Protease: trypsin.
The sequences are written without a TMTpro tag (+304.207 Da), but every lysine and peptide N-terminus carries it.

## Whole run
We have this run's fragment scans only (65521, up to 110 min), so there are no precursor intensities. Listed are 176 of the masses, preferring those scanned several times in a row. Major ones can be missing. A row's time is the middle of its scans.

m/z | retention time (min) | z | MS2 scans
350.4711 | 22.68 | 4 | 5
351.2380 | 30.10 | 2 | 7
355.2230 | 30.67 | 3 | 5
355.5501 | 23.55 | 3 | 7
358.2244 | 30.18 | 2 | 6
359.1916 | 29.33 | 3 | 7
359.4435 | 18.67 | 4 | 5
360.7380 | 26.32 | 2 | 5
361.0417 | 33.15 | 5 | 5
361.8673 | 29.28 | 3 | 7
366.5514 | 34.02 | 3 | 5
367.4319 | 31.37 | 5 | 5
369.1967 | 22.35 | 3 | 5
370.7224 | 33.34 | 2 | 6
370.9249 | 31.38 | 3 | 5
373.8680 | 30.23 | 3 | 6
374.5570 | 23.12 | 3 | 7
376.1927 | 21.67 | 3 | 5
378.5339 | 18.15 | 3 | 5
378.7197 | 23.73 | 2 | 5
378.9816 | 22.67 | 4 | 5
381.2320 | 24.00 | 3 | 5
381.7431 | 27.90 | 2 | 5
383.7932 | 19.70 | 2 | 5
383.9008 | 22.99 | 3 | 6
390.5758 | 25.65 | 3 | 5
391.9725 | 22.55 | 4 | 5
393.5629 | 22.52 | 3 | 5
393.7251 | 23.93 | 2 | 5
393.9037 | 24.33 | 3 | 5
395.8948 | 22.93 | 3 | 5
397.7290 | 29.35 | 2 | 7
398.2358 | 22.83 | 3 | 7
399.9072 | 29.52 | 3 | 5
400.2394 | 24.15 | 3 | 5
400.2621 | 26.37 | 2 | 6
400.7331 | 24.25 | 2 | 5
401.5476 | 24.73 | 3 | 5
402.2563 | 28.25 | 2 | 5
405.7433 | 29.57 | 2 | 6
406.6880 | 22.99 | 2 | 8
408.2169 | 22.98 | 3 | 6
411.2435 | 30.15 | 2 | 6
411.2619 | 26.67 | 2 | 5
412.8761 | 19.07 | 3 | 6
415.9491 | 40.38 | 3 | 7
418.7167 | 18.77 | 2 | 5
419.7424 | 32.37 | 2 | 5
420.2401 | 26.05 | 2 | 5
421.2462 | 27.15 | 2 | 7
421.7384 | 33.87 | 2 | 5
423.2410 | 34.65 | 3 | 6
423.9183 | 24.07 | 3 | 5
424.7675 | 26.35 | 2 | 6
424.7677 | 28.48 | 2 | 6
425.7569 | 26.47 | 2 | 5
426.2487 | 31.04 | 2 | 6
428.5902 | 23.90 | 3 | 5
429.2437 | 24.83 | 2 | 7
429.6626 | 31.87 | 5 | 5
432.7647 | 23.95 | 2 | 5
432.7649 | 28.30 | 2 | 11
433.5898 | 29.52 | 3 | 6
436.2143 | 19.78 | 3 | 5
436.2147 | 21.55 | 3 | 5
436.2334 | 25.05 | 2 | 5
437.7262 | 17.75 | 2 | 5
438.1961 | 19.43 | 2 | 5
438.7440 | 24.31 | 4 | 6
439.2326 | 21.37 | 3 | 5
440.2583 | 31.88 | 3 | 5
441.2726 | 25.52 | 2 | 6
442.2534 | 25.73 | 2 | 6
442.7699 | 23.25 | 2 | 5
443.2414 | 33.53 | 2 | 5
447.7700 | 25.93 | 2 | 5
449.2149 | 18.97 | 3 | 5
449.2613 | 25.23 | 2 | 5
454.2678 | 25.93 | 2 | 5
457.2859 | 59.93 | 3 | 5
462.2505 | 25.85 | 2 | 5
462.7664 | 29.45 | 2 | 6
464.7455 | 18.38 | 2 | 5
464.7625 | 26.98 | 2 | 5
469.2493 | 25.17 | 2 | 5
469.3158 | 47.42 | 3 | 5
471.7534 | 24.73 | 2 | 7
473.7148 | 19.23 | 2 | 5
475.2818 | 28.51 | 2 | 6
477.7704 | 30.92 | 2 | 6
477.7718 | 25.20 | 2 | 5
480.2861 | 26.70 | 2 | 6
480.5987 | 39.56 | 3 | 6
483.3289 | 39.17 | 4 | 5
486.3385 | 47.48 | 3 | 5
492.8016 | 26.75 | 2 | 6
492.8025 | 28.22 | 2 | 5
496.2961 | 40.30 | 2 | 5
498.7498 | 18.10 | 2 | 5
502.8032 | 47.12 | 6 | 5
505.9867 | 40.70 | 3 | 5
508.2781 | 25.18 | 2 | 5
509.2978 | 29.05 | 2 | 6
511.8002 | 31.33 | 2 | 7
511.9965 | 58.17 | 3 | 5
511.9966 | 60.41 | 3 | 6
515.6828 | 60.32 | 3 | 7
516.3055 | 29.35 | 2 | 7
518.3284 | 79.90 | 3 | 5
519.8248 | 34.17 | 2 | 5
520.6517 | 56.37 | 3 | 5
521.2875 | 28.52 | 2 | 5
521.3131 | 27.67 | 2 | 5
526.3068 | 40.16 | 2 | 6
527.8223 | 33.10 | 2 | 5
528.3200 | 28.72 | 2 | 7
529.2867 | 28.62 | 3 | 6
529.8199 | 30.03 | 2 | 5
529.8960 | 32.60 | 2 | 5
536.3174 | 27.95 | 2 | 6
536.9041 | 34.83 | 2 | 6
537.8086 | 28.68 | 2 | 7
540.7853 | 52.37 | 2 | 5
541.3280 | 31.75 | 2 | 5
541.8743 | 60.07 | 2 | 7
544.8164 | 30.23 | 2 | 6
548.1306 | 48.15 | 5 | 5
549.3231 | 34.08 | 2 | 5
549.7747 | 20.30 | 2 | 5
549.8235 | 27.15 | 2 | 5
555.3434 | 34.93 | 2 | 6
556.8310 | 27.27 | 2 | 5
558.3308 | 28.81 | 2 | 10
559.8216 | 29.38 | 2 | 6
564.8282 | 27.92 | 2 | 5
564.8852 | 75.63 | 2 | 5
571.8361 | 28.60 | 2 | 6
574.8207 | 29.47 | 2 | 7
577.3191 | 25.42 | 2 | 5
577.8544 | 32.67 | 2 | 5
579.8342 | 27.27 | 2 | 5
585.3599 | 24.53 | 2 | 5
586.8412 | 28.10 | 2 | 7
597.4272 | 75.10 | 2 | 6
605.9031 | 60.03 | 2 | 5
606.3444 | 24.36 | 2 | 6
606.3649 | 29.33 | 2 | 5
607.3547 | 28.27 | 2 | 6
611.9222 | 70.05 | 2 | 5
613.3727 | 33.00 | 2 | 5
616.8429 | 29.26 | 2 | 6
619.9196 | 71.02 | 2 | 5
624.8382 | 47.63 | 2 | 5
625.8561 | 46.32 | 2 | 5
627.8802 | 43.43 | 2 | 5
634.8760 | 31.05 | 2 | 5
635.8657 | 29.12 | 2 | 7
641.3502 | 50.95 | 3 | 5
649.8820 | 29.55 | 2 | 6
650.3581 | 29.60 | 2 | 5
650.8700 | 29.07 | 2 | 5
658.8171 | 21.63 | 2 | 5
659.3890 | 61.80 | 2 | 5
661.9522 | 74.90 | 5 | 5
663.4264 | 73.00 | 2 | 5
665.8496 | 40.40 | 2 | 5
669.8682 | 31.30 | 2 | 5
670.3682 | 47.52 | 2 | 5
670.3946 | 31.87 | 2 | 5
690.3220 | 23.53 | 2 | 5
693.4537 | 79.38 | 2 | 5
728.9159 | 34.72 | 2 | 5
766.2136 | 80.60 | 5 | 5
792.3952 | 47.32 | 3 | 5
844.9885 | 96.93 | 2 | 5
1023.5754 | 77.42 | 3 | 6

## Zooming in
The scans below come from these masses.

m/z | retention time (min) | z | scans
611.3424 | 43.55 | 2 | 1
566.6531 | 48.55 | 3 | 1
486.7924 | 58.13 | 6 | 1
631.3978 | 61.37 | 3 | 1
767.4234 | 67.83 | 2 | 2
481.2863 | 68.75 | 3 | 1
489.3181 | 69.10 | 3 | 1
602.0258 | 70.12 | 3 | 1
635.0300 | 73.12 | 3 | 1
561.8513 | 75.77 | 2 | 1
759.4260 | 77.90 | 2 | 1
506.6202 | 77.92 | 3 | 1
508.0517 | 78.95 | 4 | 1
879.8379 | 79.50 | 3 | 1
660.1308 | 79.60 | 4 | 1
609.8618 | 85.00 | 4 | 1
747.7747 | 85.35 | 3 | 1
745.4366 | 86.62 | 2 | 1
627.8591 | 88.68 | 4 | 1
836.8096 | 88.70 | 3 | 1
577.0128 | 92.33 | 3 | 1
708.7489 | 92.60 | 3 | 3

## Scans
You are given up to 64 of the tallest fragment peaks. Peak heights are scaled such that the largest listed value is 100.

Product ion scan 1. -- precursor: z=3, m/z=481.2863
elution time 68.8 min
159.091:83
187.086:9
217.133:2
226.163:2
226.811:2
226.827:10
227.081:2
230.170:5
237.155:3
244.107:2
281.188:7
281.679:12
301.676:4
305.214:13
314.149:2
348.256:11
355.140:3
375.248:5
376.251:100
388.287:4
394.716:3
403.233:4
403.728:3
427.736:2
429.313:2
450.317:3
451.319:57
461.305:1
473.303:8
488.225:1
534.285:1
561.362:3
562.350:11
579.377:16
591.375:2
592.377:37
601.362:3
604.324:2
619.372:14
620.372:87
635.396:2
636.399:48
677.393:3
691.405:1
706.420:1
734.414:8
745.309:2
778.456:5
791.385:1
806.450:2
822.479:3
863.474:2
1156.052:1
Candidate: APFWGQK
Posterior probability: 99%
Annotation:
159.091:83 "Imm-W"
187.086:9 "?"
217.133:2 "?"
226.163:2 "y_1++"
226.811:2 "?"
226.827:10 "?"
227.081:2 "?"
230.170:5 "?"
237.155:3 "?"
244.107:2 "int. WG"
281.188:7 "?"
281.679:12 "y_2-NH3++"
301.676:4 "?"
305.214:13 "whole tag"
314.149:2 "?"
348.256:11 "a_1"
355.140:3 "?"
375.248:5 "?"
376.251:100 "b_1"
388.287:4 "?"
394.716:3 "?"
403.233:4 "y_4-NH3++"
403.728:3 "?"
427.736:2 "?"
429.313:2 "?"
450.317:3 "?"
451.319:57 "y_1"
461.305:1 "?"
473.303:8 "b_2"
488.225:1 "int. PFWG"
534.285:1 "?"
561.362:3 "?"
562.350:11 "y_2-NH3"
579.377:16 "y_2"
591.375:2 "?"
592.377:37 "a_3"
601.362:3 "?"
604.324:2 "?"
619.372:14 "y_3-NH3"
620.372:87 "b_3"
635.396:2 "?"
636.399:48 "y_3"
677.393:3 "?"
691.405:1 "?"
706.420:1 "?"
734.414:8 "?"
745.309:2 "?"
778.456:5 "a_4"
791.385:1 "?"
806.450:2 "b_4"
822.479:3 "y_4"
863.474:2 "b_5"
1156.052:1 "?"

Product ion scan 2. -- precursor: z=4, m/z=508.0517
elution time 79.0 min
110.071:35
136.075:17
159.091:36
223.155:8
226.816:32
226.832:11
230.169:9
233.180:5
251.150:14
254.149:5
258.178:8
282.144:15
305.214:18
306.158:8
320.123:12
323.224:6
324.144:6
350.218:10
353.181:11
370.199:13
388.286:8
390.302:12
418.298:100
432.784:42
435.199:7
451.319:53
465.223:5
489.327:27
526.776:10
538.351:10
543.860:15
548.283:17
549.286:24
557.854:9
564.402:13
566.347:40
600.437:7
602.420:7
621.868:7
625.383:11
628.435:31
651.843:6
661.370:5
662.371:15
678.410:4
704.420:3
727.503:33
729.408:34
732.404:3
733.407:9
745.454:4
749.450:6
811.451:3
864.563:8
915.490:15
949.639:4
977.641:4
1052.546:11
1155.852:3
Candidate: LPLVHLHWYDK
Posterior probability: 99%
Annotation:
110.071:35 "Imm-H"
136.075:17 "Imm-Y"
159.091:36 "Imm-W"
223.155:8 "int. HL-CO"
226.816:32 "?"
226.832:11 "?"
230.169:9 "?"
233.180:5 "?"
251.150:14 "int. HL"
254.149:5 "?"
258.178:8 "?"
282.144:15 "?"
305.214:18 "whole tag"
306.158:8 "?"
320.123:12 "?"
323.224:6 "?"
324.144:6 "int. HW"
350.218:10 "int. LVH"
353.181:11 "?"
370.199:13 "?"
388.286:8 "?"
390.302:12 "a_1"
418.298:100 "b_1"
432.784:42 "b_5++"
435.199:7 "?"
451.319:53 "y_1"
465.223:5 "?"
489.327:27 "b_6++"
526.776:10 "y_5++"
538.351:10 "?"
543.860:15 "?"
548.283:17 "?"
549.286:24 "?"
557.854:9 "b_7++"
564.402:13 "?"
566.347:40 "y_2"
600.437:7 "a_3"
602.420:7 "?"
621.868:7 "?"
625.383:11 "?"
628.435:31 "b_3"
651.843:6 "y_7++"
661.370:5 "?"
662.371:15 "?"
678.410:4 "?"
704.420:3 "?"
727.503:33 "b_4"
729.408:34 "y_3"
732.404:3 "?"
733.407:9 "?"
745.454:4 "?"
749.450:6 "?"
811.451:3 "?"
864.563:8 "b_5"
915.490:15 "y_4"
949.639:4 "?"
977.641:4 "b_6"
1052.546:11 "y_5"
1155.852:3 "?"

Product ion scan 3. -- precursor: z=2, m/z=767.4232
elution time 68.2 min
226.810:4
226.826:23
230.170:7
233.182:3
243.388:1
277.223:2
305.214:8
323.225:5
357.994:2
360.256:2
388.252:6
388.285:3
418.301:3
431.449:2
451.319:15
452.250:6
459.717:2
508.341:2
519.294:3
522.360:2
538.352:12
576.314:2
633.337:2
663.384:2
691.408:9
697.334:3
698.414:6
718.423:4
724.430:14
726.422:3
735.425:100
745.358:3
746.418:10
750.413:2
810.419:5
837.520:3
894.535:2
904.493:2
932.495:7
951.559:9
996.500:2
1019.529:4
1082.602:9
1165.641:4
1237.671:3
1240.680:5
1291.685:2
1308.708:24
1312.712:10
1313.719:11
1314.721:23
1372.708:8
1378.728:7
Candidate: M[Oxidation]MGGLWSK
Posterior probability: 99%
Annotation:
226.810:4 "?"
226.826:23 "?"
230.170:7 "?"
233.182:3 "?"
243.388:1 "?"
277.223:2 "?"
305.214:8 "whole tag"
323.225:5 "?"
357.994:2 "?"
360.256:2 "?"
388.252:6 "?"
388.285:3 "?"
418.301:3 "?"
431.449:2 "?"
451.319:15 "y_1"
452.250:6 "b_1"
459.717:2 "?"
508.341:2 "?"
519.294:3 "b_2-CH4SO"
522.360:2 "?"
538.352:12 "y_2"
576.314:2 "b_3-CH4SO"
633.337:2 "b_4-CH4SO"
663.384:2 "?"
691.408:9 "?"
697.334:3 "b_4"
698.414:6 "?"
718.423:4 "?"
724.430:14 "y_3"
726.422:3 "?"
735.425:100 "precursor-CH4SO++"
745.358:3 "?"
746.418:10 "b_5-CH4SO"
750.413:2 "?"
810.419:5 "b_5"
837.520:3 "y_4"
894.535:2 "y_5"
904.493:2 "?"
932.495:7 "b_6-CH4SO"
951.559:9 "y_6"
996.500:2 "b_6"
1019.529:4 "b_7-CH4SO"
1082.602:9 "y_7"
1165.641:4 "?"
1237.671:3 "?"
1240.680:5 "?"
1291.685:2 "?"
1308.708:24 "?"
1312.712:10 "?"
1313.719:11 "?"
1314.721:23 "?"
1372.708:8 "?"
1378.728:7 "?"

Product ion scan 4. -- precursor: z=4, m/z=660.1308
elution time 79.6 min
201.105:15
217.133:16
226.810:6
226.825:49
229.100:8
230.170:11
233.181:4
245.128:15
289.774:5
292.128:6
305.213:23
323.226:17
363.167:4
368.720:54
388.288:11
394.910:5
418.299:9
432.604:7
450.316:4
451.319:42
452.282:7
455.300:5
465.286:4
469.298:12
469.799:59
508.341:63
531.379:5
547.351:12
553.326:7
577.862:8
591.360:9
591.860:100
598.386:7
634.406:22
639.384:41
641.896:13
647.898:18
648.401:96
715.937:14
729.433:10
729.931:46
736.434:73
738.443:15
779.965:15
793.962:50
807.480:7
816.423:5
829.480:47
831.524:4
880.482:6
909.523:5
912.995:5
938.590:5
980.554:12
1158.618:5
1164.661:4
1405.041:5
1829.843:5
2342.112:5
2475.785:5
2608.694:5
Candidate: SNKPFIYQAPFPMGK
Posterior probability: 99%
Annotation:
201.105:15 "int. PM-CO"
217.133:16 "int. PF-CO"
226.810:6 "?"
226.825:49 "?"
229.100:8 "int. PM"
230.170:11 "?"
233.181:4 "?"
245.128:15 "int. PF"
289.774:5 "?"
292.128:6 "int. YQ"
305.213:23 "whole tag"
323.226:17 "?"
363.167:4 "int. YQA"
368.720:54 "y_4++"
388.288:11 "?"
394.910:5 "?"
418.299:9 "?"
432.604:7 "?"
450.316:4 "?"
451.319:42 "y_1"
452.282:7 "?"
455.300:5 "?"
465.286:4 "?"
469.298:12 "?"
469.799:59 "b_3++"
508.341:63 "y_2"
531.379:5 "?"
547.351:12 "int. NK"
553.326:7 "?"
577.862:8 "?"
591.360:9 "?"
591.860:100 "b_5++"
598.386:7 "?"
634.406:22 "?"
639.384:41 "y_3"
641.896:13 "?"
647.898:18 "?"
648.401:96 "b_6++"
715.937:14 "?"
729.433:10 "?"
729.931:46 "b_7++"
736.434:73 "y_4"
738.443:15 "?"
779.965:15 "?"
793.962:50 "b_8++"
807.480:7 "?"
816.423:5 "?"
829.480:47 "b_9++"
831.524:4 "?"
880.482:6 "?"
909.523:5 "?"
912.995:5 "?"
938.590:5 "b_3"
980.554:12 "y_6"
1158.618:5 "?"
1164.661:4 "?"
1405.041:5 "?"
1829.843:5 "?"
2342.112:5 "?"
2475.785:5 "?"
2608.694:5 "?"

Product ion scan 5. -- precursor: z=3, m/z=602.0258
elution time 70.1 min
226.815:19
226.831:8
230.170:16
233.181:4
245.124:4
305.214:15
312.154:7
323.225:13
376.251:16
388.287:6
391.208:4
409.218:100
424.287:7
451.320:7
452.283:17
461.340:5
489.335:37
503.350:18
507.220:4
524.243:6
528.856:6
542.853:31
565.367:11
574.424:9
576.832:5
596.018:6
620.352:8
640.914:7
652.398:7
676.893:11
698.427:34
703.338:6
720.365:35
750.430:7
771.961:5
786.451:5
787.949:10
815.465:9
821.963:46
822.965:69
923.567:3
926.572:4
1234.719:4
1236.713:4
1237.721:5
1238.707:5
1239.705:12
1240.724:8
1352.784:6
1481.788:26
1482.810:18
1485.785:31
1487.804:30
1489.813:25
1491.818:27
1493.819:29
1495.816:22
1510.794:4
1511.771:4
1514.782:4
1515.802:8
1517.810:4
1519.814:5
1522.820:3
Candidate: FLSKPVDFSR
Posterior probability: 99%
Annotation:
226.815:19 "?"
226.831:8 "?"
230.170:16 "?"
233.181:4 "?"
245.124:4 "y_2-NH3"
305.214:15 "whole tag"
312.154:7 "int. PVD"
323.225:13 "?"
376.251:16 "?"
388.287:6 "?"
391.208:4 "y_3-H2O"
409.218:100 "y_3"
424.287:7 "a_1"
451.320:7 "?"
452.283:17 "b_1"
461.340:5 "?"
489.335:37 "?"
503.350:18 "?"
507.220:4 "y_4-NH3"
524.243:6 "y_4"
528.856:6 "?"
542.853:31 "b_4++"
565.367:11 "b_2"
574.424:9 "?"
576.832:5 "y_7++"
596.018:6 "precursor-H2O+++"
620.352:8 "y_8++"
640.914:7 "b_6++"
652.398:7 "b_3"
676.893:11 "y_9++"
698.427:34 "b_7++"
703.338:6 "y_6-NH3"
720.365:35 "y_6"
750.430:7 "?"
771.961:5 "b_8++"
786.451:5 "?"
787.949:10 "?"
815.465:9 "?"
821.963:46 "?"
822.965:69 "?"
923.567:3 "?"
926.572:4 "?"
1234.719:4 "?"
1236.713:4 "?"
1237.721:5 "?"
1238.707:5 "?"
1239.705:12 "y_8"
1240.724:8 "?"
1352.784:6 "y_9"
1481.788:26 "?"
1482.810:18 "?"
1485.785:31 "?"
1487.804:30 "?"
1489.813:25 "?"
1491.818:27 "?"
1493.819:29 "?"
1495.816:22 "?"
1510.794:4 "?"
1511.771:4 "?"
1514.782:4 "?"
1515.802:8 "?"
1517.810:4 "?"
1519.814:5 "?"
1522.820:3 "?"

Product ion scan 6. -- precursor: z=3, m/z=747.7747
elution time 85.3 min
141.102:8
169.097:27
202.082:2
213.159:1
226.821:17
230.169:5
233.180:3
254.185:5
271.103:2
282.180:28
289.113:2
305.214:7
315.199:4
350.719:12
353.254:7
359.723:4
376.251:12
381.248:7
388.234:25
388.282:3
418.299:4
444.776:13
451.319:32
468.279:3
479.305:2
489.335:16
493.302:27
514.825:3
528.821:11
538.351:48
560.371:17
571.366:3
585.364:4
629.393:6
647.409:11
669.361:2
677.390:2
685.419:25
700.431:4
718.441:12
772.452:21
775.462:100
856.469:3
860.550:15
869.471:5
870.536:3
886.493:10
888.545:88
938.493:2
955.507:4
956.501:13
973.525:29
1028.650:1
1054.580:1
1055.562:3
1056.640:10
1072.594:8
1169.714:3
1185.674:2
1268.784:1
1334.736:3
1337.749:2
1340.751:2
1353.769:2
Candidate: AIASAGLPALVSNSFSK
Posterior probability: 99%
Annotation:
141.102:8 "int. PA-CO"
169.097:27 "int. PA"
202.082:2 "int. SN"
213.159:1 "int. LV"
226.821:17 "?"
230.169:5 "?"
233.180:3 "?"
254.185:5 "?"
271.103:2 "int. SNS-H2O"
282.180:28 "int. LPA"
289.113:2 "int. SNS"
305.214:7 "whole tag"
315.199:4 "?"
350.719:12 "?"
353.254:7 "?"
359.723:4 "?"
376.251:12 "b_1"
381.248:7 "int. PALV"
388.234:25 "?"
388.282:3 "?"
418.299:4 "?"
444.776:13 "?"
451.319:32 "y_1"
468.279:3 "int. PALVS"
479.305:2 "?"
489.335:16 "b_2"
493.302:27 "?"
514.825:3 "?"
528.821:11 "?"
538.351:48 "y_2"
560.371:17 "b_3"
571.366:3 "?"
585.364:4 "?"
629.393:6 "b_4-H2O"
647.409:11 "b_4"
669.361:2 "?"
677.390:2 "y_10++"
685.419:25 "y_3"
700.431:4 "b_5-H2O"
718.441:12 "b_5"
772.452:21 "y_4"
775.462:100 "b_6"
856.469:3 "?"
860.550:15 "a_7"
869.471:5 "y_5-NH3"
870.536:3 "b_7-H2O"
886.493:10 "y_5"
888.545:88 "b_7"
938.493:2 "?"
955.507:4 "y_6-H2O"
956.501:13 "y_6-NH3"
973.525:29 "y_6"
1028.650:1 "?"
1054.580:1 "y_7-H2O"
1055.562:3 "y_7-NH3"
1056.640:10 "b_9"
1072.594:8 "y_7"
1169.714:3 "b_10"
1185.674:2 "y_8"
1268.784:1 "b_11"
1334.736:3 "?"
1337.749:2 "?"
1340.751:2 "?"
1353.769:2 "y_10"

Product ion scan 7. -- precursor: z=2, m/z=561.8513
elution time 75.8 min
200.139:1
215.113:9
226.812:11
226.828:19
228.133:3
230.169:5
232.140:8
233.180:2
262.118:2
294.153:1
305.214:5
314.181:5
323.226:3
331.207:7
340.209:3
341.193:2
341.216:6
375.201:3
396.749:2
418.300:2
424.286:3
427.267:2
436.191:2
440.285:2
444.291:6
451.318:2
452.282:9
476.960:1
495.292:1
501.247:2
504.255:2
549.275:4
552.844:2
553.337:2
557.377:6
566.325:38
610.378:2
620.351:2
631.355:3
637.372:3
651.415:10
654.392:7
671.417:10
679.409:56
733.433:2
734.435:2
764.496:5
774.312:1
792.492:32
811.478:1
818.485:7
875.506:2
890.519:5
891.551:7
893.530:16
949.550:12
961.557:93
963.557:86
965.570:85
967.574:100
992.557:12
Candidate: FNLLVGR
Posterior probability: 99%
Annotation:
200.139:1 "?"
215.113:9 "y_2-NH3"
226.812:11 "?"
226.828:19 "?"
228.133:3 "?"
230.169:5 "?"
232.140:8 "y_2"
233.180:2 "?"
262.118:2 "?"
294.153:1 "?"
305.214:5 "whole tag"
314.181:5 "y_3-NH3"
323.226:3 "?"
331.207:7 "y_3"
340.209:3 "?"
341.193:2 "?"
341.216:6 "int. NLL"
375.201:3 "?"
396.749:2 "?"
418.300:2 "?"
424.286:3 "a_1"
427.267:2 "y_4-NH3"
436.191:2 "?"
440.285:2 "int. NLLV"
444.291:6 "y_4"
451.318:2 "?"
452.282:9 "b_1"
476.960:1 "?"
495.292:1 "?"
501.247:2 "?"
504.255:2 "?"
549.275:4 "?"
552.844:2 "precursor-H2O++"
553.337:2 "precursor-NH3++"
557.377:6 "y_5"
566.325:38 "b_2"
610.378:2 "?"
620.351:2 "?"
631.355:3 "?"
637.372:3 "?"
651.415:10 "a_3"
654.392:7 "y_6-NH3"
671.417:10 "y_6"
679.409:56 "b_3"
733.433:2 "?"
734.435:2 "?"
764.496:5 "a_4"
774.312:1 "?"
792.492:32 "b_4"
811.478:1 "?"
818.485:7 "?"
875.506:2 "?"
890.519:5 "?"
891.551:7 "?"
893.530:16 "?"
949.550:12 "?"
961.557:93 "?"
963.557:86 "?"
965.570:85 "?"
967.574:100 "?"
992.557:12 "?"

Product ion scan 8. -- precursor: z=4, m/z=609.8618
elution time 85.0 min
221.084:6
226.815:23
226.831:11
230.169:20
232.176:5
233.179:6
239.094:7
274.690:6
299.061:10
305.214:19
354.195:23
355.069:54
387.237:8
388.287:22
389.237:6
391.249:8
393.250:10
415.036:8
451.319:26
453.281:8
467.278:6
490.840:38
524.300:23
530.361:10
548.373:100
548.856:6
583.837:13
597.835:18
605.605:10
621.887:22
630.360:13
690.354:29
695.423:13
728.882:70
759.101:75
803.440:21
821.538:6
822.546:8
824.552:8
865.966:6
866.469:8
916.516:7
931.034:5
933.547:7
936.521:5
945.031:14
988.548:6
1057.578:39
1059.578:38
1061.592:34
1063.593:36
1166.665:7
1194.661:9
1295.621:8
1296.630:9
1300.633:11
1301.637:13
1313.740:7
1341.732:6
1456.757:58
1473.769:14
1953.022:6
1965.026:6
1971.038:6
Candidate: MRDLLNFFDKPK
Posterior probability: 99%
Annotation:
221.084:6 "?"
226.815:23 "?"
226.831:11 "?"
230.169:20 "?"
232.176:5 "?"
233.179:6 "?"
239.094:7 "?"
274.690:6 "y_2++"
299.061:10 "?"
305.214:19 "whole tag"
354.195:23 "b_3++"
355.069:54 "?"
387.237:8 "?"
388.287:22 "?"
389.237:6 "?"
391.249:8 "?"
393.250:10 "?"
415.036:8 "?"
451.319:26 "y_1"
453.281:8 "?"
467.278:6 "b_5++"
490.840:38 "y_3++"
524.300:23 "b_6++"
530.361:10 "y_2-H2O"
548.373:100 "y_2"
548.856:6 "?"
583.837:13 "?"
597.835:18 "b_7++"
605.605:10 "precursor-NH3++++"
621.887:22 "y_5++"
630.360:13 "b_10+++"
690.354:29 "b_3-NH3"
695.423:13 "y_6++"
728.882:70 "b_9++"
759.101:75 "?"
803.440:21 "b_4-NH3"
821.538:6 "?"
822.546:8 "?"
824.552:8 "?"
865.966:6 "?"
866.469:8 "?"
916.516:7 "b_5-NH3"
931.034:5 "?"
933.547:7 "b_5"
936.521:5 "b_10-NH3++"
945.031:14 "b_10++"
988.548:6 "?"
1057.578:39 "?"
1059.578:38 "?"
1061.592:34 "?"
1063.593:36 "?"
1166.665:7 "a_7"
1194.661:9 "b_7"
1295.621:8 "?"
1296.630:9 "?"
1300.633:11 "?"
1301.637:13 "?"
1313.740:7 "a_8"
1341.732:6 "b_8"
1456.757:58 "b_9"
1473.769:14 "?"
1953.022:6 "?"
1965.026:6 "?"
1971.038:6 "?"

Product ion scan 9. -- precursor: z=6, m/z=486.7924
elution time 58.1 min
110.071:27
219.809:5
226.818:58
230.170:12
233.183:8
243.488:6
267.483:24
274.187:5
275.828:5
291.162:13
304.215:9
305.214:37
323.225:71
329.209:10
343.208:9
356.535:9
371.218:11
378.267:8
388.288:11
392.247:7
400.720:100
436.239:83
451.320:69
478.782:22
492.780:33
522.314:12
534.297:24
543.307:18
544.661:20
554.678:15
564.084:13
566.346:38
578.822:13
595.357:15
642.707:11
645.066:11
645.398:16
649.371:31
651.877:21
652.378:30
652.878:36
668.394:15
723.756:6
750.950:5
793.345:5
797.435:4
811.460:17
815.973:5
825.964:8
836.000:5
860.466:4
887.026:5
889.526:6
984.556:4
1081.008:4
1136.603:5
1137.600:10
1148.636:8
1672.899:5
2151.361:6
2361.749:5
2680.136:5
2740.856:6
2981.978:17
Candidate: unknown

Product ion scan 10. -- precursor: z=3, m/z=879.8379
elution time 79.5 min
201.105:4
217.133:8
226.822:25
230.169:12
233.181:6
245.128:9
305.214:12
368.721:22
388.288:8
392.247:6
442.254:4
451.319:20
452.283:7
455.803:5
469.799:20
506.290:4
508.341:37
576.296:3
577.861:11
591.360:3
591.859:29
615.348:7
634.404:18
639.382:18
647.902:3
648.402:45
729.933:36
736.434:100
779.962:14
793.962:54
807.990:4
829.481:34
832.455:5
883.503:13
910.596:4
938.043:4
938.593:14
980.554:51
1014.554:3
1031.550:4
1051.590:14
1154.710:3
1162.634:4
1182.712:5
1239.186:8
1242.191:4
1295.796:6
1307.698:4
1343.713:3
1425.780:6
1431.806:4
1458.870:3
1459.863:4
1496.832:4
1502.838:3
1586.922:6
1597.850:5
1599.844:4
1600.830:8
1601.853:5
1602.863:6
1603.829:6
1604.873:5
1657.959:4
The same neutral mass as scan 4, at another charge and at about the same time. The peaks in common include that scan's b_8++, b_9++, y_1, y_2, y_3, y_4, y_4++ and y_6.
Candidate: SNKPFIYQAPFPMGK
Posterior probability: 99%
Annotation:
201.105:4 "?"
217.133:8 "int. PF-CO"
226.822:25 "?"
230.169:12 "?"
233.181:6 "?"
245.128:9 "int. PF"
305.214:12 "whole tag"
368.721:22 "y_4++"
388.288:8 "?"
392.247:6 "b_1"
442.254:4 "y_5++"
451.319:20 "y_1"
452.283:7 "?"
455.803:5 "?"
469.799:20 "b_3++"
506.290:4 "b_2"
508.341:37 "y_2"
576.296:3 "?"
577.861:11 "?"
591.360:3 "?"
591.859:29 "b_5++"
615.348:7 "?"
634.404:18 "?"
639.382:18 "y_3"
647.902:3 "?"
648.402:45 "b_6++"
729.933:36 "b_7++"
736.434:100 "y_4"
779.962:14 "?"
793.962:54 "b_8++"
807.990:4 "?"
829.481:34 "b_9++"
832.455:5 "?"
883.503:13 "y_5"
910.596:4 "a_3"
938.043:4 "?"
938.593:14 "b_3"
980.554:51 "y_6"
1014.554:3 "?"
1031.550:4 "?"
1051.590:14 "y_7"
1154.710:3 "a_5"
1162.634:4 "y_8-NH3"
1182.712:5 "b_5"
1239.186:8 "?"
1242.191:4 "?"
1295.796:6 "b_6"
1307.698:4 "?"
1343.713:3 "?"
1425.780:6 "?"
1431.806:4 "?"
1458.870:3 "b_7"
1459.863:4 "b_7 13C"
1496.832:4 "?"
1502.838:3 "?"
1586.922:6 "b_8"
1597.850:5 "?"
1599.844:4 "?"
1600.830:8 "?"
1601.853:5 "?"
1602.863:6 "y_11"
1603.829:6 "?"
1604.873:5 "?"
1657.959:4 "b_9"

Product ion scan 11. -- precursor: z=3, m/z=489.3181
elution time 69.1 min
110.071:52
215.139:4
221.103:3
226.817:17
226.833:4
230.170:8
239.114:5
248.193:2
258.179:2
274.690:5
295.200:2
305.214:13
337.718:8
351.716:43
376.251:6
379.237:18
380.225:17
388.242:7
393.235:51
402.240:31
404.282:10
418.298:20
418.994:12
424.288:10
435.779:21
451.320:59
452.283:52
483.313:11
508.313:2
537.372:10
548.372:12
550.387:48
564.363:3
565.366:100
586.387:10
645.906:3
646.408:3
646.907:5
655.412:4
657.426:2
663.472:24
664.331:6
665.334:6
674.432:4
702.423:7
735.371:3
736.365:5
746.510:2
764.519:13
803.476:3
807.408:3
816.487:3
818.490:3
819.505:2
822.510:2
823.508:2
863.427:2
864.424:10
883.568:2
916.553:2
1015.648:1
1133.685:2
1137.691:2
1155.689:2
Candidate: FLHTLVK
Posterior probability: 99%
Annotation:
110.071:52 "Imm-H"
215.139:4 "int. TL"
221.103:3 "int. HT-H2O"
226.817:17 "?"
226.833:4 "?"
230.170:8 "?"
239.114:5 "int. HT"
248.193:2 "?"
258.179:2 "?"
274.690:5 "?"
295.200:2 "?"
305.214:13 "whole tag"
337.718:8 "?"
351.716:43 "b_3++"
376.251:6 "?"
379.237:18 "?"
380.225:17 "?"
388.242:7 "?"
393.235:51 "b_4-H2O++"
402.240:31 "b_4++"
404.282:10 "?"
418.298:20 "?"
418.994:12 "?"
424.288:10 "a_1"
435.779:21 "?"
451.320:59 "y_1"
452.283:52 "b_1"
483.313:11 "precursor-H2O+++"
508.313:2 "b_6++"
537.372:10 "a_2"
548.372:12 "?"
550.387:48 "y_2"
564.363:3 "?"
565.366:100 "b_2"
586.387:10 "?"
645.906:3 "?"
646.408:3 "?"
646.907:5 "?"
655.412:4 "?"
657.426:2 "?"
663.472:24 "y_3"
664.331:6 "?"
665.334:6 "?"
674.432:4 "a_3"
702.423:7 "b_3"
735.371:3 "?"
736.365:5 "?"
746.510:2 "y_4-H2O"
764.519:13 "y_4"
803.476:3 "b_4"
807.408:3 "?"
816.487:3 "?"
818.490:3 "?"
819.505:2 "?"
822.510:2 "?"
823.508:2 "?"
863.427:2 "?"
864.424:10 "?"
883.568:2 "y_5-H2O"
916.553:2 "b_5"
1015.648:1 "?"
1133.685:2 "?"
1137.691:2 "?"
1155.689:2 "?"

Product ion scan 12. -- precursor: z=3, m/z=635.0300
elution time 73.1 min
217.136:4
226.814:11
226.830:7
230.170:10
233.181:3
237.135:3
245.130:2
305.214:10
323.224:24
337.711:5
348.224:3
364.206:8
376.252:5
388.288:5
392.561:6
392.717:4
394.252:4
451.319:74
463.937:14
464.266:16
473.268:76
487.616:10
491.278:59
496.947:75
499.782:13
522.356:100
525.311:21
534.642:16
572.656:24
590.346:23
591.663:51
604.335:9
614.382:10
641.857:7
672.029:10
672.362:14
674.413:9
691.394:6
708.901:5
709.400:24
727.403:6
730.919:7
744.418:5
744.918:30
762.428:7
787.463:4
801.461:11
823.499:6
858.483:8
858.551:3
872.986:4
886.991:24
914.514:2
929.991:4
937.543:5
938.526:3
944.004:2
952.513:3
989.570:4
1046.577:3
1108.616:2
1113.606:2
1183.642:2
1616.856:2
Candidate: ALNALAMYHYK
Posterior probability: 90%
Annotation:
217.136:4 "?"
226.814:11 "?"
226.830:7 "?"
230.170:10 "?"
233.181:3 "?"
237.135:3 "?"
245.130:2 "?"
305.214:10 "whole tag"
323.224:24 "?"
337.711:5 "?"
348.224:3 "?"
364.206:8 "?"
376.252:5 "b_1"
388.288:5 "?"
392.561:6 "?"
392.717:4 "?"
394.252:4 "?"
451.319:74 "y_1"
463.937:14 "?"
464.266:16 "?"
473.268:76 "?"
487.616:10 "?"
491.278:59 "?"
496.947:75 "?"
499.782:13 "?"
522.356:100 "?"
525.311:21 "?"
534.642:16 "?"
572.656:24 "?"
590.346:23 "?"
591.663:51 "?"
604.335:9 "?"
614.382:10 "y_2"
641.857:7 "?"
672.029:10 "?"
672.362:14 "?"
674.413:9 "b_4"
691.394:6 "?"
708.901:5 "?"
709.400:24 "?"
727.403:6 "?"
730.919:7 "?"
744.418:5 "?"
744.918:30 "?"
762.428:7 "?"
787.463:4 "?"
801.461:11 "?"
823.499:6 "?"
858.483:8 "?"
858.551:3 "b_6"
872.986:4 "?"
886.991:24 "?"
914.514:2 "y_4"
929.991:4 "?"
937.543:5 "?"
938.526:3 "?"
944.004:2 "?"
952.513:3 "?"
989.570:4 "b_7"
1046.577:3 "?"
1108.616:2 "?"
1113.606:2 "?"
1183.642:2 "?"
1616.856:2 "?"

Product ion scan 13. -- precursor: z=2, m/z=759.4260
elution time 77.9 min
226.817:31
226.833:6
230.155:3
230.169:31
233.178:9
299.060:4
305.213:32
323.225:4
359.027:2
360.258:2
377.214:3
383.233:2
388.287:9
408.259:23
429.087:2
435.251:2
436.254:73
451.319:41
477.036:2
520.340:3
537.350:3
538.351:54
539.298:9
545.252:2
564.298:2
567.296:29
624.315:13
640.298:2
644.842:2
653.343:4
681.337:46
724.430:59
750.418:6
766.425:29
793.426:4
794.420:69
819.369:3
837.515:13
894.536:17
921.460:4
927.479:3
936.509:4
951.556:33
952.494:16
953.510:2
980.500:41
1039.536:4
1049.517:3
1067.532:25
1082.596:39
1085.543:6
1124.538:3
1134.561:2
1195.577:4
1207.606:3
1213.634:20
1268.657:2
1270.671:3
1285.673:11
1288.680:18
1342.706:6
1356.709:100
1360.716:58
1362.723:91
Against scan 3, the neutral mass is about 15.99 Da lighter. The peaks in common include scan 3's y_1, y_2, y_3, y_4, y_5, y_6 and y_7. Shifted by that mass: scan 3's b_1 to 436.254, b_4 to 681.337, b_5 to 794.420, b_6 to 980.500.
Candidate: MMGGLWSK
Posterior probability: 99%
Annotation:
226.817:31 "?"
226.833:6 "?"
230.155:3 "?"
230.169:31 "?"
233.178:9 "?"
299.060:4 "?"
305.213:32 "whole tag"
323.225:4 "?"
359.027:2 "?"
360.258:2 "?"
377.214:3 "?"
383.233:2 "?"
388.287:9 "?"
408.259:23 "a_1"
429.087:2 "?"
435.251:2 "?"
436.254:73 "b_1"
451.319:41 "y_1"
477.036:2 "?"
520.340:3 "y_2-H2O"
537.350:3 "?"
538.351:54 "y_2"
539.298:9 "a_2"
545.252:2 "?"
564.298:2 "?"
567.296:29 "b_2"
624.315:13 "b_3"
640.298:2 "?"
644.842:2 "?"
653.343:4 "a_4"
681.337:46 "b_4"
724.430:59 "y_3"
750.418:6 "precursor-H2O++"
766.425:29 "a_5"
793.426:4 "?"
794.420:69 "b_5"
819.369:3 "?"
837.515:13 "y_4"
894.536:17 "y_5"
921.460:4 "?"
927.479:3 "?"
936.509:4 "?"
951.556:33 "y_6"
952.494:16 "?"
953.510:2 "?"
980.500:41 "b_6"
1039.536:4 "a_7"
1049.517:3 "b_7-H2O"
1067.532:25 "b_7"
1082.596:39 "y_7"
1085.543:6 "?"
1124.538:3 "?"
1134.561:2 "?"
1195.577:4 "?"
1207.606:3 "?"
1213.634:20 "?"
1268.657:2 "?"
1270.671:3 "?"
1285.673:11 "?"
1288.680:18 "?"
1342.706:6 "?"
1356.709:100 "?"
1360.716:58 "?"
1362.723:91 "?"

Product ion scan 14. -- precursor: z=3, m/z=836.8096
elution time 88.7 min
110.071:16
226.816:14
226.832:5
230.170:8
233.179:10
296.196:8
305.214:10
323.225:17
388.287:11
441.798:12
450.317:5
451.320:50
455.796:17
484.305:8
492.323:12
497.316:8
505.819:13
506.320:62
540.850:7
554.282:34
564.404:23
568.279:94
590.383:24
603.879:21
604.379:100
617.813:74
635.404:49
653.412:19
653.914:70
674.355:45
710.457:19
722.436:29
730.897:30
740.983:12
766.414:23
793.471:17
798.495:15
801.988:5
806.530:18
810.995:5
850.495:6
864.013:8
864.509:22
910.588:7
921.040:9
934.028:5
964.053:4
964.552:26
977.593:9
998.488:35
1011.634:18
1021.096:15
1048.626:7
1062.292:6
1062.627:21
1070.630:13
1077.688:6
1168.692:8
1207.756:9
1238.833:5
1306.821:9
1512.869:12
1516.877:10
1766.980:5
Candidate: ATQMFDHVILAIAASPSK
Posterior probability: 99%
Annotation:
110.071:16 "Imm-H"
226.816:14 "?"
226.832:5 "?"
230.170:8 "?"
233.179:10 "?"
296.196:8 "?"
305.214:10 "whole tag"
323.225:17 "?"
388.287:11 "?"
441.798:12 "?"
450.317:5 "?"
451.320:50 "y_1"
455.796:17 "?"
484.305:8 "?"
492.323:12 "?"
497.316:8 "?"
505.819:13 "?"
506.320:62 "?"
540.850:7 "?"
554.282:34 "?"
564.404:23 "?"
568.279:94 "b_7++"
590.383:24 "?"
603.879:21 "?"
604.379:100 "?"
617.813:74 "b_8++"
635.404:49 "y_3"
653.412:19 "?"
653.914:70 "?"
674.355:45 "b_9++"
710.457:19 "?"
722.436:29 "y_4"
730.897:30 "b_10++"
740.983:12 "?"
766.414:23 "b_11++"
793.471:17 "y_5"
798.495:15 "?"
801.988:5 "?"
806.530:18 "?"
810.995:5 "?"
850.495:6 "?"
864.013:8 "?"
864.509:22 "y_6"
910.588:7 "?"
921.040:9 "?"
934.028:5 "?"
964.053:4 "?"
964.552:26 "?"
977.593:9 "y_7"
998.488:35 "b_6"
1011.634:18 "?"
1021.096:15 "?"
1048.626:7 "y_8"
1062.292:6 "?"
1062.627:21 "?"
1070.630:13 "?"
1077.688:6 "?"
1168.692:8 "?"
1207.756:9 "?"
1238.833:5 "?"
1306.821:9 "?"
1512.869:12 "?"
1516.877:10 "?"
1766.980:5 "?"

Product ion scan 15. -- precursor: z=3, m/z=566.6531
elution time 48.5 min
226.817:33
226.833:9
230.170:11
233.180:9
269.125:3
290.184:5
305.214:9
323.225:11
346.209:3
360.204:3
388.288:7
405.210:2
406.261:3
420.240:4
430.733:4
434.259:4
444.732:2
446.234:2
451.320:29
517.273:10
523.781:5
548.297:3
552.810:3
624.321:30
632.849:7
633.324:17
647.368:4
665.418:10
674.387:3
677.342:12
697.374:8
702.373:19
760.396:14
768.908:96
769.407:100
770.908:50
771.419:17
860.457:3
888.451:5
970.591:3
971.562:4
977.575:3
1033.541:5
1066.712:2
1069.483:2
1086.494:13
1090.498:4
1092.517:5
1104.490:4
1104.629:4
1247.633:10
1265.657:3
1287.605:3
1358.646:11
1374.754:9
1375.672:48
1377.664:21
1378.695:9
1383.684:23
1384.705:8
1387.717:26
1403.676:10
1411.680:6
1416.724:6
Candidate: EREWQVDK
Posterior probability: 85%
Annotation:
226.817:33 "?"
226.833:9 "?"
230.170:11 "?"
233.180:9 "?"
269.125:3 "?"
290.184:5 "?"
305.214:9 "whole tag"
323.225:11 "?"
346.209:3 "?"
360.204:3 "b_3++"
388.288:7 "?"
405.210:2 "?"
406.261:3 "a_1"
420.240:4 "?"
430.733:4 "?"
434.259:4 "b_1"
444.732:2 "b_4-NH3++"
446.234:2 "?"
451.320:29 "y_1"
517.273:10 "b_5++"
523.781:5 "?"
548.297:3 "?"
552.810:3 "?"
624.321:30 "b_7++"
632.849:7 "y_7++"
633.324:17 "?"
647.368:4 "?"
665.418:10 "y_3"
674.387:3 "?"
677.342:12 "?"
697.374:8 "?"
702.373:19 "b_3-NH3"
760.396:14 "?"
768.908:96 "?"
769.407:100 "?"
770.908:50 "?"
771.419:17 "?"
860.457:3 "?"
888.451:5 "b_4-NH3"
970.591:3 "?"
971.562:4 "?"
977.575:3 "?"
1033.541:5 "b_5"
1066.712:2 "?"
1069.483:2 "?"
1086.494:13 "?"
1090.498:4 "?"
1092.517:5 "?"
1104.490:4 "?"
1104.629:4 "?"
1247.633:10 "b_7"
1265.657:3 "?"
1287.605:3 "?"
1358.646:11 "?"
1374.754:9 "?"
1375.672:48 "?"
1377.664:21 "?"
1378.695:9 "?"
1383.684:23 "?"
1384.705:8 "?"
1387.717:26 "?"
1403.676:10 "?"
1411.680:6 "?"
1416.724:6 "?"

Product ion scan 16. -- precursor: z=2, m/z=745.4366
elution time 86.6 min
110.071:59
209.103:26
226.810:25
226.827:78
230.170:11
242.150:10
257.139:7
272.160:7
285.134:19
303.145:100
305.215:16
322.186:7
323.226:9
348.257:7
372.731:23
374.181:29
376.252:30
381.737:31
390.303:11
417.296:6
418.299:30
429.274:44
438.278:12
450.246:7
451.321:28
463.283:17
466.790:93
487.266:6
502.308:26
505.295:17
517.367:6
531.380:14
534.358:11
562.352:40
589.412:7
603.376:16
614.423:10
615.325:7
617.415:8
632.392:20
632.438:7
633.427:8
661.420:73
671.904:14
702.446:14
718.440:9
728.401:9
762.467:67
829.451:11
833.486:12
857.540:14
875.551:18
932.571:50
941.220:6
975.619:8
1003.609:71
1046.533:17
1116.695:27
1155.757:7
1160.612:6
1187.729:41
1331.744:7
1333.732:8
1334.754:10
Candidate: ASVVTLGALAHF
Posterior probability: 99%
Annotation:
110.071:59 "Imm-H"
209.103:26 "int. AH"
226.810:25 "?"
226.827:78 "?"
230.170:11 "?"
242.150:10 "int. LGA"
257.139:7 "?"
272.160:7 "int. TLG"
285.134:19 "y_2-H2O"
303.145:100 "y_2"
305.215:16 "whole tag"
322.186:7 "int. LAH"
323.226:9 "?"
348.257:7 "a_1"
372.731:23 "?"
374.181:29 "y_3"
376.252:30 "b_1"
381.737:31 "?"
390.303:11 "?"
417.296:6 "?"
418.299:30 "?"
429.274:44 "?"
438.278:12 "?"
450.246:7 "?"
451.321:28 "?"
463.283:17 "b_2"
466.790:93 "?"
487.266:6 "y_4"
502.308:26 "?"
505.295:17 "y_10-H2O++"
517.367:6 "?"
531.380:14 "?"
534.358:11 "a_3"
562.352:40 "b_3"
589.412:7 "?"
603.376:16 "?"
614.423:10 "?"
615.325:7 "y_6"
617.415:8 "?"
632.392:20 "?"
632.438:7 "?"
633.427:8 "a_4"
661.420:73 "b_4"
671.904:14 "?"
702.446:14 "?"
718.440:9 "?"
728.401:9 "?"
762.467:67 "b_5"
829.451:11 "y_8"
833.486:12 "?"
857.540:14 "b_6-H2O"
875.551:18 "b_6"
932.571:50 "b_7"
941.220:6 "?"
975.619:8 "a_8"
1003.609:71 "b_8"
1046.533:17 "?"
1116.695:27 "b_9"
1155.757:7 "?"
1160.612:6 "?"
1187.729:41 "b_10"
1331.744:7 "?"
1333.732:8 "?"
1334.754:10 "?"

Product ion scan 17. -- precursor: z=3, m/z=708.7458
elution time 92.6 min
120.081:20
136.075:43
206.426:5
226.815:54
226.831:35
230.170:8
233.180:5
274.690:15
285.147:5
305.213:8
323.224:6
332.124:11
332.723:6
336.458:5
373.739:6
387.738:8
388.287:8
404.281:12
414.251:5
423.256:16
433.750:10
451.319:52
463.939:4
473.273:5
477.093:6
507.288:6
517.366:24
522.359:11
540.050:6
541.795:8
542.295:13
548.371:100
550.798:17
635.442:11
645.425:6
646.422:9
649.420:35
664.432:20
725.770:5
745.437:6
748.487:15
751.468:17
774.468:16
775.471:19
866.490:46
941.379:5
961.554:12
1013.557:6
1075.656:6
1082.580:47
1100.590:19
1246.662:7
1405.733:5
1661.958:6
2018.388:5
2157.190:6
Candidate: VLFSDFSYLVTPK
Posterior probability: 99%
Annotation:
120.081:20 "Imm-F"
136.075:43 "Imm-Y"
206.426:5 "?"
226.815:54 "?"
226.831:35 "?"
230.170:8 "?"
233.180:5 "?"
274.690:15 "y_2++"
285.147:5 "?"
305.213:8 "whole tag"
323.224:6 "?"
332.124:11 "?"
332.723:6 "?"
336.458:5 "?"
373.739:6 "?"
387.738:8 "?"
388.287:8 "?"
404.281:12 "b_1"
414.251:5 "?"
423.256:16 "?"
433.750:10 "?"
451.319:52 "y_1"
463.939:4 "?"
473.273:5 "?"
477.093:6 "?"
507.288:6 "?"
517.366:24 "b_2"
522.359:11 "?"
540.050:6 "?"
541.795:8 "?"
542.295:13 "?"
548.371:100 "y_2"
550.798:17 "?"
635.442:11 "?"
645.425:6 "?"
646.422:9 "b_3-H2O"
649.420:35 "y_3"
664.432:20 "b_3"
725.770:5 "?"
745.437:6 "?"
748.487:15 "y_4"
751.468:17 "b_4"
774.468:16 "?"
775.471:19 "?"
866.490:46 "b_5"
941.379:5 "?"
961.554:12 "?"
1013.557:6 "b_6"
1075.656:6 "?"
1082.580:47 "b_7-H2O"
1100.590:19 "b_7"
1246.662:7 "?"
1405.733:5 "?"
1661.958:6 "?"
2018.388:5 "?"
2157.190:6 "?"

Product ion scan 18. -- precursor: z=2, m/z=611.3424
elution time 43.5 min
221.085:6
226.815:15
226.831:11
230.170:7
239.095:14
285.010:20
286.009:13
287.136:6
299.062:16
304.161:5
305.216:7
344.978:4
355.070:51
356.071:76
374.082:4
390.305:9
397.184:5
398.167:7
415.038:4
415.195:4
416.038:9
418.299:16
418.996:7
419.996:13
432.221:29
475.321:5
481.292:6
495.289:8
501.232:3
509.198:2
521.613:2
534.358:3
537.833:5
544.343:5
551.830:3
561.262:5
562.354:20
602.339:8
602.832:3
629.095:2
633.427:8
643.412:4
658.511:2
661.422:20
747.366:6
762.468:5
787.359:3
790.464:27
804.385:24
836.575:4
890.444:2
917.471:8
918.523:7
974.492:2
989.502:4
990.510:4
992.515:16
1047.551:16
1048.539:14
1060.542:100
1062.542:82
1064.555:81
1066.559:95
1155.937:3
Candidate: LGSVEQER
Posterior probability: 99%
Annotation:
221.085:6 "?"
226.815:15 "?"
226.831:11 "?"
230.170:7 "?"
239.095:14 "?"
285.010:20 "?"
286.009:13 "?"
287.136:6 "y_2-NH3"
299.062:16 "?"
304.161:5 "y_2"
305.216:7 "whole tag"
344.978:4 "?"
355.070:51 "?"
356.071:76 "?"
374.082:4 "?"
390.305:9 "a_1"
397.184:5 "?"
398.167:7 "?"
415.038:4 "?"
415.195:4 "y_3-NH3"
416.038:9 "?"
418.299:16 "b_1"
418.996:7 "?"
419.996:13 "?"
432.221:29 "y_3"
475.321:5 "b_2"
481.292:6 "?"
495.289:8 "?"
501.232:3 "?"
509.198:2 "?"
521.613:2 "?"
534.358:3 "a_3"
537.833:5 "?"
544.343:5 "b_3-H2O"
551.830:3 "?"
561.262:5 "y_4"
562.354:20 "b_3"
602.339:8 "precursor-H2O++"
602.832:3 "precursor-NH3++"
629.095:2 "?"
633.427:8 "a_4"
643.412:4 "b_4-H2O"
658.511:2 "?"
661.422:20 "b_4"
747.366:6 "y_6"
762.468:5 "a_5"
787.359:3 "y_7-NH3"
790.464:27 "b_5"
804.385:24 "y_7"
836.575:4 "?"
890.444:2 "?"
917.471:8 "?"
918.523:7 "b_6"
974.492:2 "?"
989.502:4 "?"
990.510:4 "?"
992.515:16 "?"
1047.551:16 "?"
1048.539:14 "?"
1060.542:100 "?"
1062.542:82 "?"
1064.555:81 "?"
1066.559:95 "?"
1155.937:3 "?"

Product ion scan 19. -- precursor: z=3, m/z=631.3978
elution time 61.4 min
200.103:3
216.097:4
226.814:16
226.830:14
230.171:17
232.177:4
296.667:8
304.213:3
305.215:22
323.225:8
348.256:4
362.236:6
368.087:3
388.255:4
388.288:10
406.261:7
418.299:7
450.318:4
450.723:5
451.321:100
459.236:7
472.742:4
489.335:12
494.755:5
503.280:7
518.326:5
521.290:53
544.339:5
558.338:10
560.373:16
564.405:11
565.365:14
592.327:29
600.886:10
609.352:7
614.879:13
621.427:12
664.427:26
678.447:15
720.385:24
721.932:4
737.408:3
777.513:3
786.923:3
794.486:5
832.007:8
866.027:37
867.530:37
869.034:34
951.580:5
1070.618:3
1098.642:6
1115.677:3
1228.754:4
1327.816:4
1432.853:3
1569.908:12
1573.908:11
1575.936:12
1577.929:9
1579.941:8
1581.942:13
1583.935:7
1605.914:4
Candidate: GKFSSIVNK
Posterior probability: 99%
Annotation:
200.103:3 "?"
216.097:4 "?"
226.814:16 "?"
226.830:14 "?"
230.171:17 "?"
232.177:4 "?"
296.667:8 "?"
304.213:3 "?"
305.215:22 "whole tag"
323.225:8 "?"
348.256:4 "?"
362.236:6 "b_1"
368.087:3 "?"
388.255:4 "?"
388.288:10 "?"
406.261:7 "?"
418.299:7 "?"
450.318:4 "?"
450.723:5 "?"
451.321:100 "y_1"
459.236:7 "?"
472.742:4 "?"
489.335:12 "?"
494.755:5 "?"
503.280:7 "?"
518.326:5 "?"
521.290:53 "?"
544.339:5 "?"
558.338:10 "b_5++"
560.373:16 "?"
564.405:11 "?"
565.365:14 "y_2"
592.327:29 "?"
600.886:10 "?"
609.352:7 "?"
614.879:13 "b_6++"
621.427:12 "?"
664.427:26 "y_3"
678.447:15 "?"
720.385:24 "?"
721.932:4 "?"
737.408:3 "?"
777.513:3 "y_4"
786.923:3 "?"
794.486:5 "?"
832.007:8 "?"
866.027:37 "?"
867.530:37 "?"
869.034:34 "?"
951.580:5 "y_6"
1070.618:3 "?"
1098.642:6 "y_7"
1115.677:3 "b_5"
1228.754:4 "b_6"
1327.816:4 "b_7"
1432.853:3 "?"
1569.908:12 "?"
1573.908:11 "?"
1575.936:12 "?"
1577.929:9 "?"
1579.941:8 "?"
1581.942:13 "?"
1583.935:7 "?"
1605.914:4 "?"

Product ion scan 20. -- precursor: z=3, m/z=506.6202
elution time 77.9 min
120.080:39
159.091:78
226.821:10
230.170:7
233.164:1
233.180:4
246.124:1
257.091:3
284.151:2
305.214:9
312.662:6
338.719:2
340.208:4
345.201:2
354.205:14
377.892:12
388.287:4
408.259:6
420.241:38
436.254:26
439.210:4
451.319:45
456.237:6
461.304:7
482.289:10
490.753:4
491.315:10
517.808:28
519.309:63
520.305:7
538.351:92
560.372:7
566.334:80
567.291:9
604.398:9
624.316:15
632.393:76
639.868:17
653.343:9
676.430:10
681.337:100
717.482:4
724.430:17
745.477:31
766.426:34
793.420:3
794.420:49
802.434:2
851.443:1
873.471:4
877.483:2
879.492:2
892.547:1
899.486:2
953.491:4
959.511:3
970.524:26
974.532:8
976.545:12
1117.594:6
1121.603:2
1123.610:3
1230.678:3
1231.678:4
Same neutral mass as scan 13, at another charge and at about the same time. Recurring here: scan 13's b_1, b_2, b_3, b_4, b_5, y_1, y_2 and y_3.
Candidate: MMGGLWSK
Posterior probability: 99%
Annotation:
120.080:39 "?"
159.091:78 "Imm-W"
226.821:10 "?"
230.170:7 "?"
233.164:1 "?"
233.180:4 "?"
246.124:1 "?"
257.091:3 "?"
284.151:2 "?"
305.214:9 "whole tag"
312.662:6 "?"
338.719:2 "?"
340.208:4 "?"
345.201:2 "?"
354.205:14 "y_3-NH3++"
377.892:12 "?"
388.287:4 "?"
408.259:6 "a_1"
420.241:38 "?"
436.254:26 "b_1"
439.210:4 "?"
451.319:45 "y_1"
456.237:6 "?"
461.304:7 "?"
482.289:10 "?"
490.753:4 "?"
491.315:10 "?"
517.808:28 "?"
519.309:63 "?"
520.305:7 "?"
538.351:92 "y_2"
560.372:7 "?"
566.334:80 "?"
567.291:9 "b_2"
604.398:9 "?"
624.316:15 "b_3"
632.393:76 "?"
639.868:17 "?"
653.343:9 "a_4"
676.430:10 "?"
681.337:100 "b_4"
717.482:4 "?"
724.430:17 "y_3"
745.477:31 "?"
766.426:34 "a_5"
793.420:3 "?"
794.420:49 "b_5"
802.434:2 "?"
851.443:1 "?"
873.471:4 "?"
877.483:2 "?"
879.492:2 "?"
892.547:1 "?"
899.486:2 "?"
953.491:4 "?"
959.511:3 "?"
970.524:26 "?"
974.532:8 "?"
976.545:12 "?"
1117.594:6 "?"
1121.603:2 "?"
1123.610:3 "?"
1230.678:3 "?"
1231.678:4 "?"
Likely also present: DVILFPAMRPQK (4+, m/z 506.56): b_2 519.309, b_3 632.393, y_3 676.430, b_4 745.477, b_5 892.547

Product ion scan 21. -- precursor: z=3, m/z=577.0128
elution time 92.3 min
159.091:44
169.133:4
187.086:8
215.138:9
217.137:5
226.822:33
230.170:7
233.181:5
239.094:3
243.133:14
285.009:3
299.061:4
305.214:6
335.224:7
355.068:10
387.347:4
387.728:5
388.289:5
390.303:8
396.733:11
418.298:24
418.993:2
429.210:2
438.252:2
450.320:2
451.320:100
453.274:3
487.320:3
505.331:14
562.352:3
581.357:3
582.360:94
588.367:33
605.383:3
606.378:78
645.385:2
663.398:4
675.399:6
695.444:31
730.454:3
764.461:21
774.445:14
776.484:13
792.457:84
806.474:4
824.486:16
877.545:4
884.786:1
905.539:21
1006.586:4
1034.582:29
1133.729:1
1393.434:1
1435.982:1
Candidate: ISTWLELMK
Posterior probability: 99%
Annotation:
159.091:44 "Imm-W"
169.133:4 "?"
187.086:8 "?"
215.138:9 "int. LE-CO"
217.137:5 "?"
226.822:33 "?"
230.170:7 "?"
233.181:5 "?"
239.094:3 "?"
243.133:14 "int. LE"
285.009:3 "?"
299.061:4 "?"
305.214:6 "whole tag"
335.224:7 "?"
355.068:10 "?"
387.347:4 "?"
387.728:5 "?"
388.289:5 "?"
390.303:8 "a_1"
396.733:11 "?"
418.298:24 "b_1"
418.993:2 "?"
429.210:2 "int. WLE"
438.252:2 "?"
450.320:2 "?"
451.320:100 "y_1"
453.274:3 "?"
487.320:3 "b_2-H2O"
505.331:14 "b_2"
562.352:3 "?"
581.357:3 "?"
582.360:94 "y_2"
588.367:33 "b_3-H2O"
605.383:3 "?"
606.378:78 "b_3"
645.385:2 "?"
663.398:4 "?"
675.399:6 "?"
695.444:31 "y_3"
730.454:3 "?"
764.461:21 "a_4"
774.445:14 "b_4-H2O"
776.484:13 "?"
792.457:84 "b_4"
806.474:4 "y_4-H2O"
824.486:16 "y_4"
877.545:4 "a_5"
884.786:1 "?"
905.539:21 "b_5"
1006.586:4 "a_6"
1034.582:29 "b_6"
1133.729:1 "?"
1393.434:1 "?"
1435.982:1 "?"

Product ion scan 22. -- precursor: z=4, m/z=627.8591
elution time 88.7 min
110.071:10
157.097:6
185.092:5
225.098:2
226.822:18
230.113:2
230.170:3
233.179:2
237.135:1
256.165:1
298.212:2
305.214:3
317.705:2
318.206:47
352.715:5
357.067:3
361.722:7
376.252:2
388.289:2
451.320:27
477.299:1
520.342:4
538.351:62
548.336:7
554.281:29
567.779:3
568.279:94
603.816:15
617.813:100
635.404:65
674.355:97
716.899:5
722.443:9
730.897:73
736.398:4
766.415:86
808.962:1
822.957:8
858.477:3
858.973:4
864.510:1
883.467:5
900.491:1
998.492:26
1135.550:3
The same neutral mass as scan 14, in a different charge state and at about the same time. Shared peaks include that scan's b_8++, b_9++, b_10++, b_11++, y_1, y_3, y_4 and y_6.
Candidate: ATQMFDHVILAIAASPSK
Posterior probability: 99%
Annotation:
110.071:10 "Imm-H"
157.097:6 "int. SP-CO"
185.092:5 "int. SP"
225.098:2 "?"
226.822:18 "?"
230.113:2 "int. TQ"
230.170:3 "?"
233.179:2 "?"
237.135:1 "int. HV"
256.165:1 "int. AIA"
298.212:2 "int. ILA"
305.214:3 "whole tag"
317.705:2 "?"
318.206:47 "y_3++"
352.715:5 "y_4-H2O++"
357.067:3 "?"
361.722:7 "y_4++"
376.252:2 "b_1"
388.289:2 "?"
451.320:27 "y_1"
477.299:1 "b_2"
520.342:4 "y_2-H2O"
538.351:62 "y_2"
548.336:7 "?"
554.281:29 "?"
567.779:3 "?"
568.279:94 "b_7++"
603.816:15 "?"
617.813:100 "b_8++"
635.404:65 "y_3"
674.355:97 "b_9++"
716.899:5 "?"
722.443:9 "y_4"
730.897:73 "b_10++"
736.398:4 "b_4"
766.415:86 "b_11++"
808.962:1 "?"
822.957:8 "b_12++"
858.477:3 "b_13++"
858.973:4 "b_13++ 13C"
864.510:1 "y_6"
883.467:5 "b_5"
900.491:1 "?"
998.492:26 "b_6"
1135.550:3 "b_7"

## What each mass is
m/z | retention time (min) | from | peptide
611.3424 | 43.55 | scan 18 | LGSVEQER
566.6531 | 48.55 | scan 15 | EREWQVDK
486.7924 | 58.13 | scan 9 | unknown
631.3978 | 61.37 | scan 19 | GKFSSIVNK
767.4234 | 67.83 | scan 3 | M[Oxidation]MGGLWSK
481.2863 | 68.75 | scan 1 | APFWGQK
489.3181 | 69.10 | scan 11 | FLHTLVK
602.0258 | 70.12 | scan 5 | FLSKPVDFSR
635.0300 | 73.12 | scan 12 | ALNALAMYHYK
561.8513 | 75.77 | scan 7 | FNLLVGR
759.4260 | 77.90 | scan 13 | MMGGLWSK
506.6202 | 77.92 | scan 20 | MMGGLWSK
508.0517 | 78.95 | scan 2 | LPLVHLHWYDK
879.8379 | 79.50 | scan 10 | SNKPFIYQAPFPMGK
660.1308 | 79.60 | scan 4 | SNKPFIYQAPFPMGK
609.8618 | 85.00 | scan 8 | MRDLLNFFDKPK
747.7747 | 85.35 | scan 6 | AIASAGLPALVSNSFSK
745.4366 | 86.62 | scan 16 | ASVVTLGALAHF
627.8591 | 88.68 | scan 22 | ATQMFDHVILAIAASPSK
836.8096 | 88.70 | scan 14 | ATQMFDHVILAIAASPSK
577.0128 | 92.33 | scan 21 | ISTWLELMK
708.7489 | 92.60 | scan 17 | VLFSDFSYLVTPK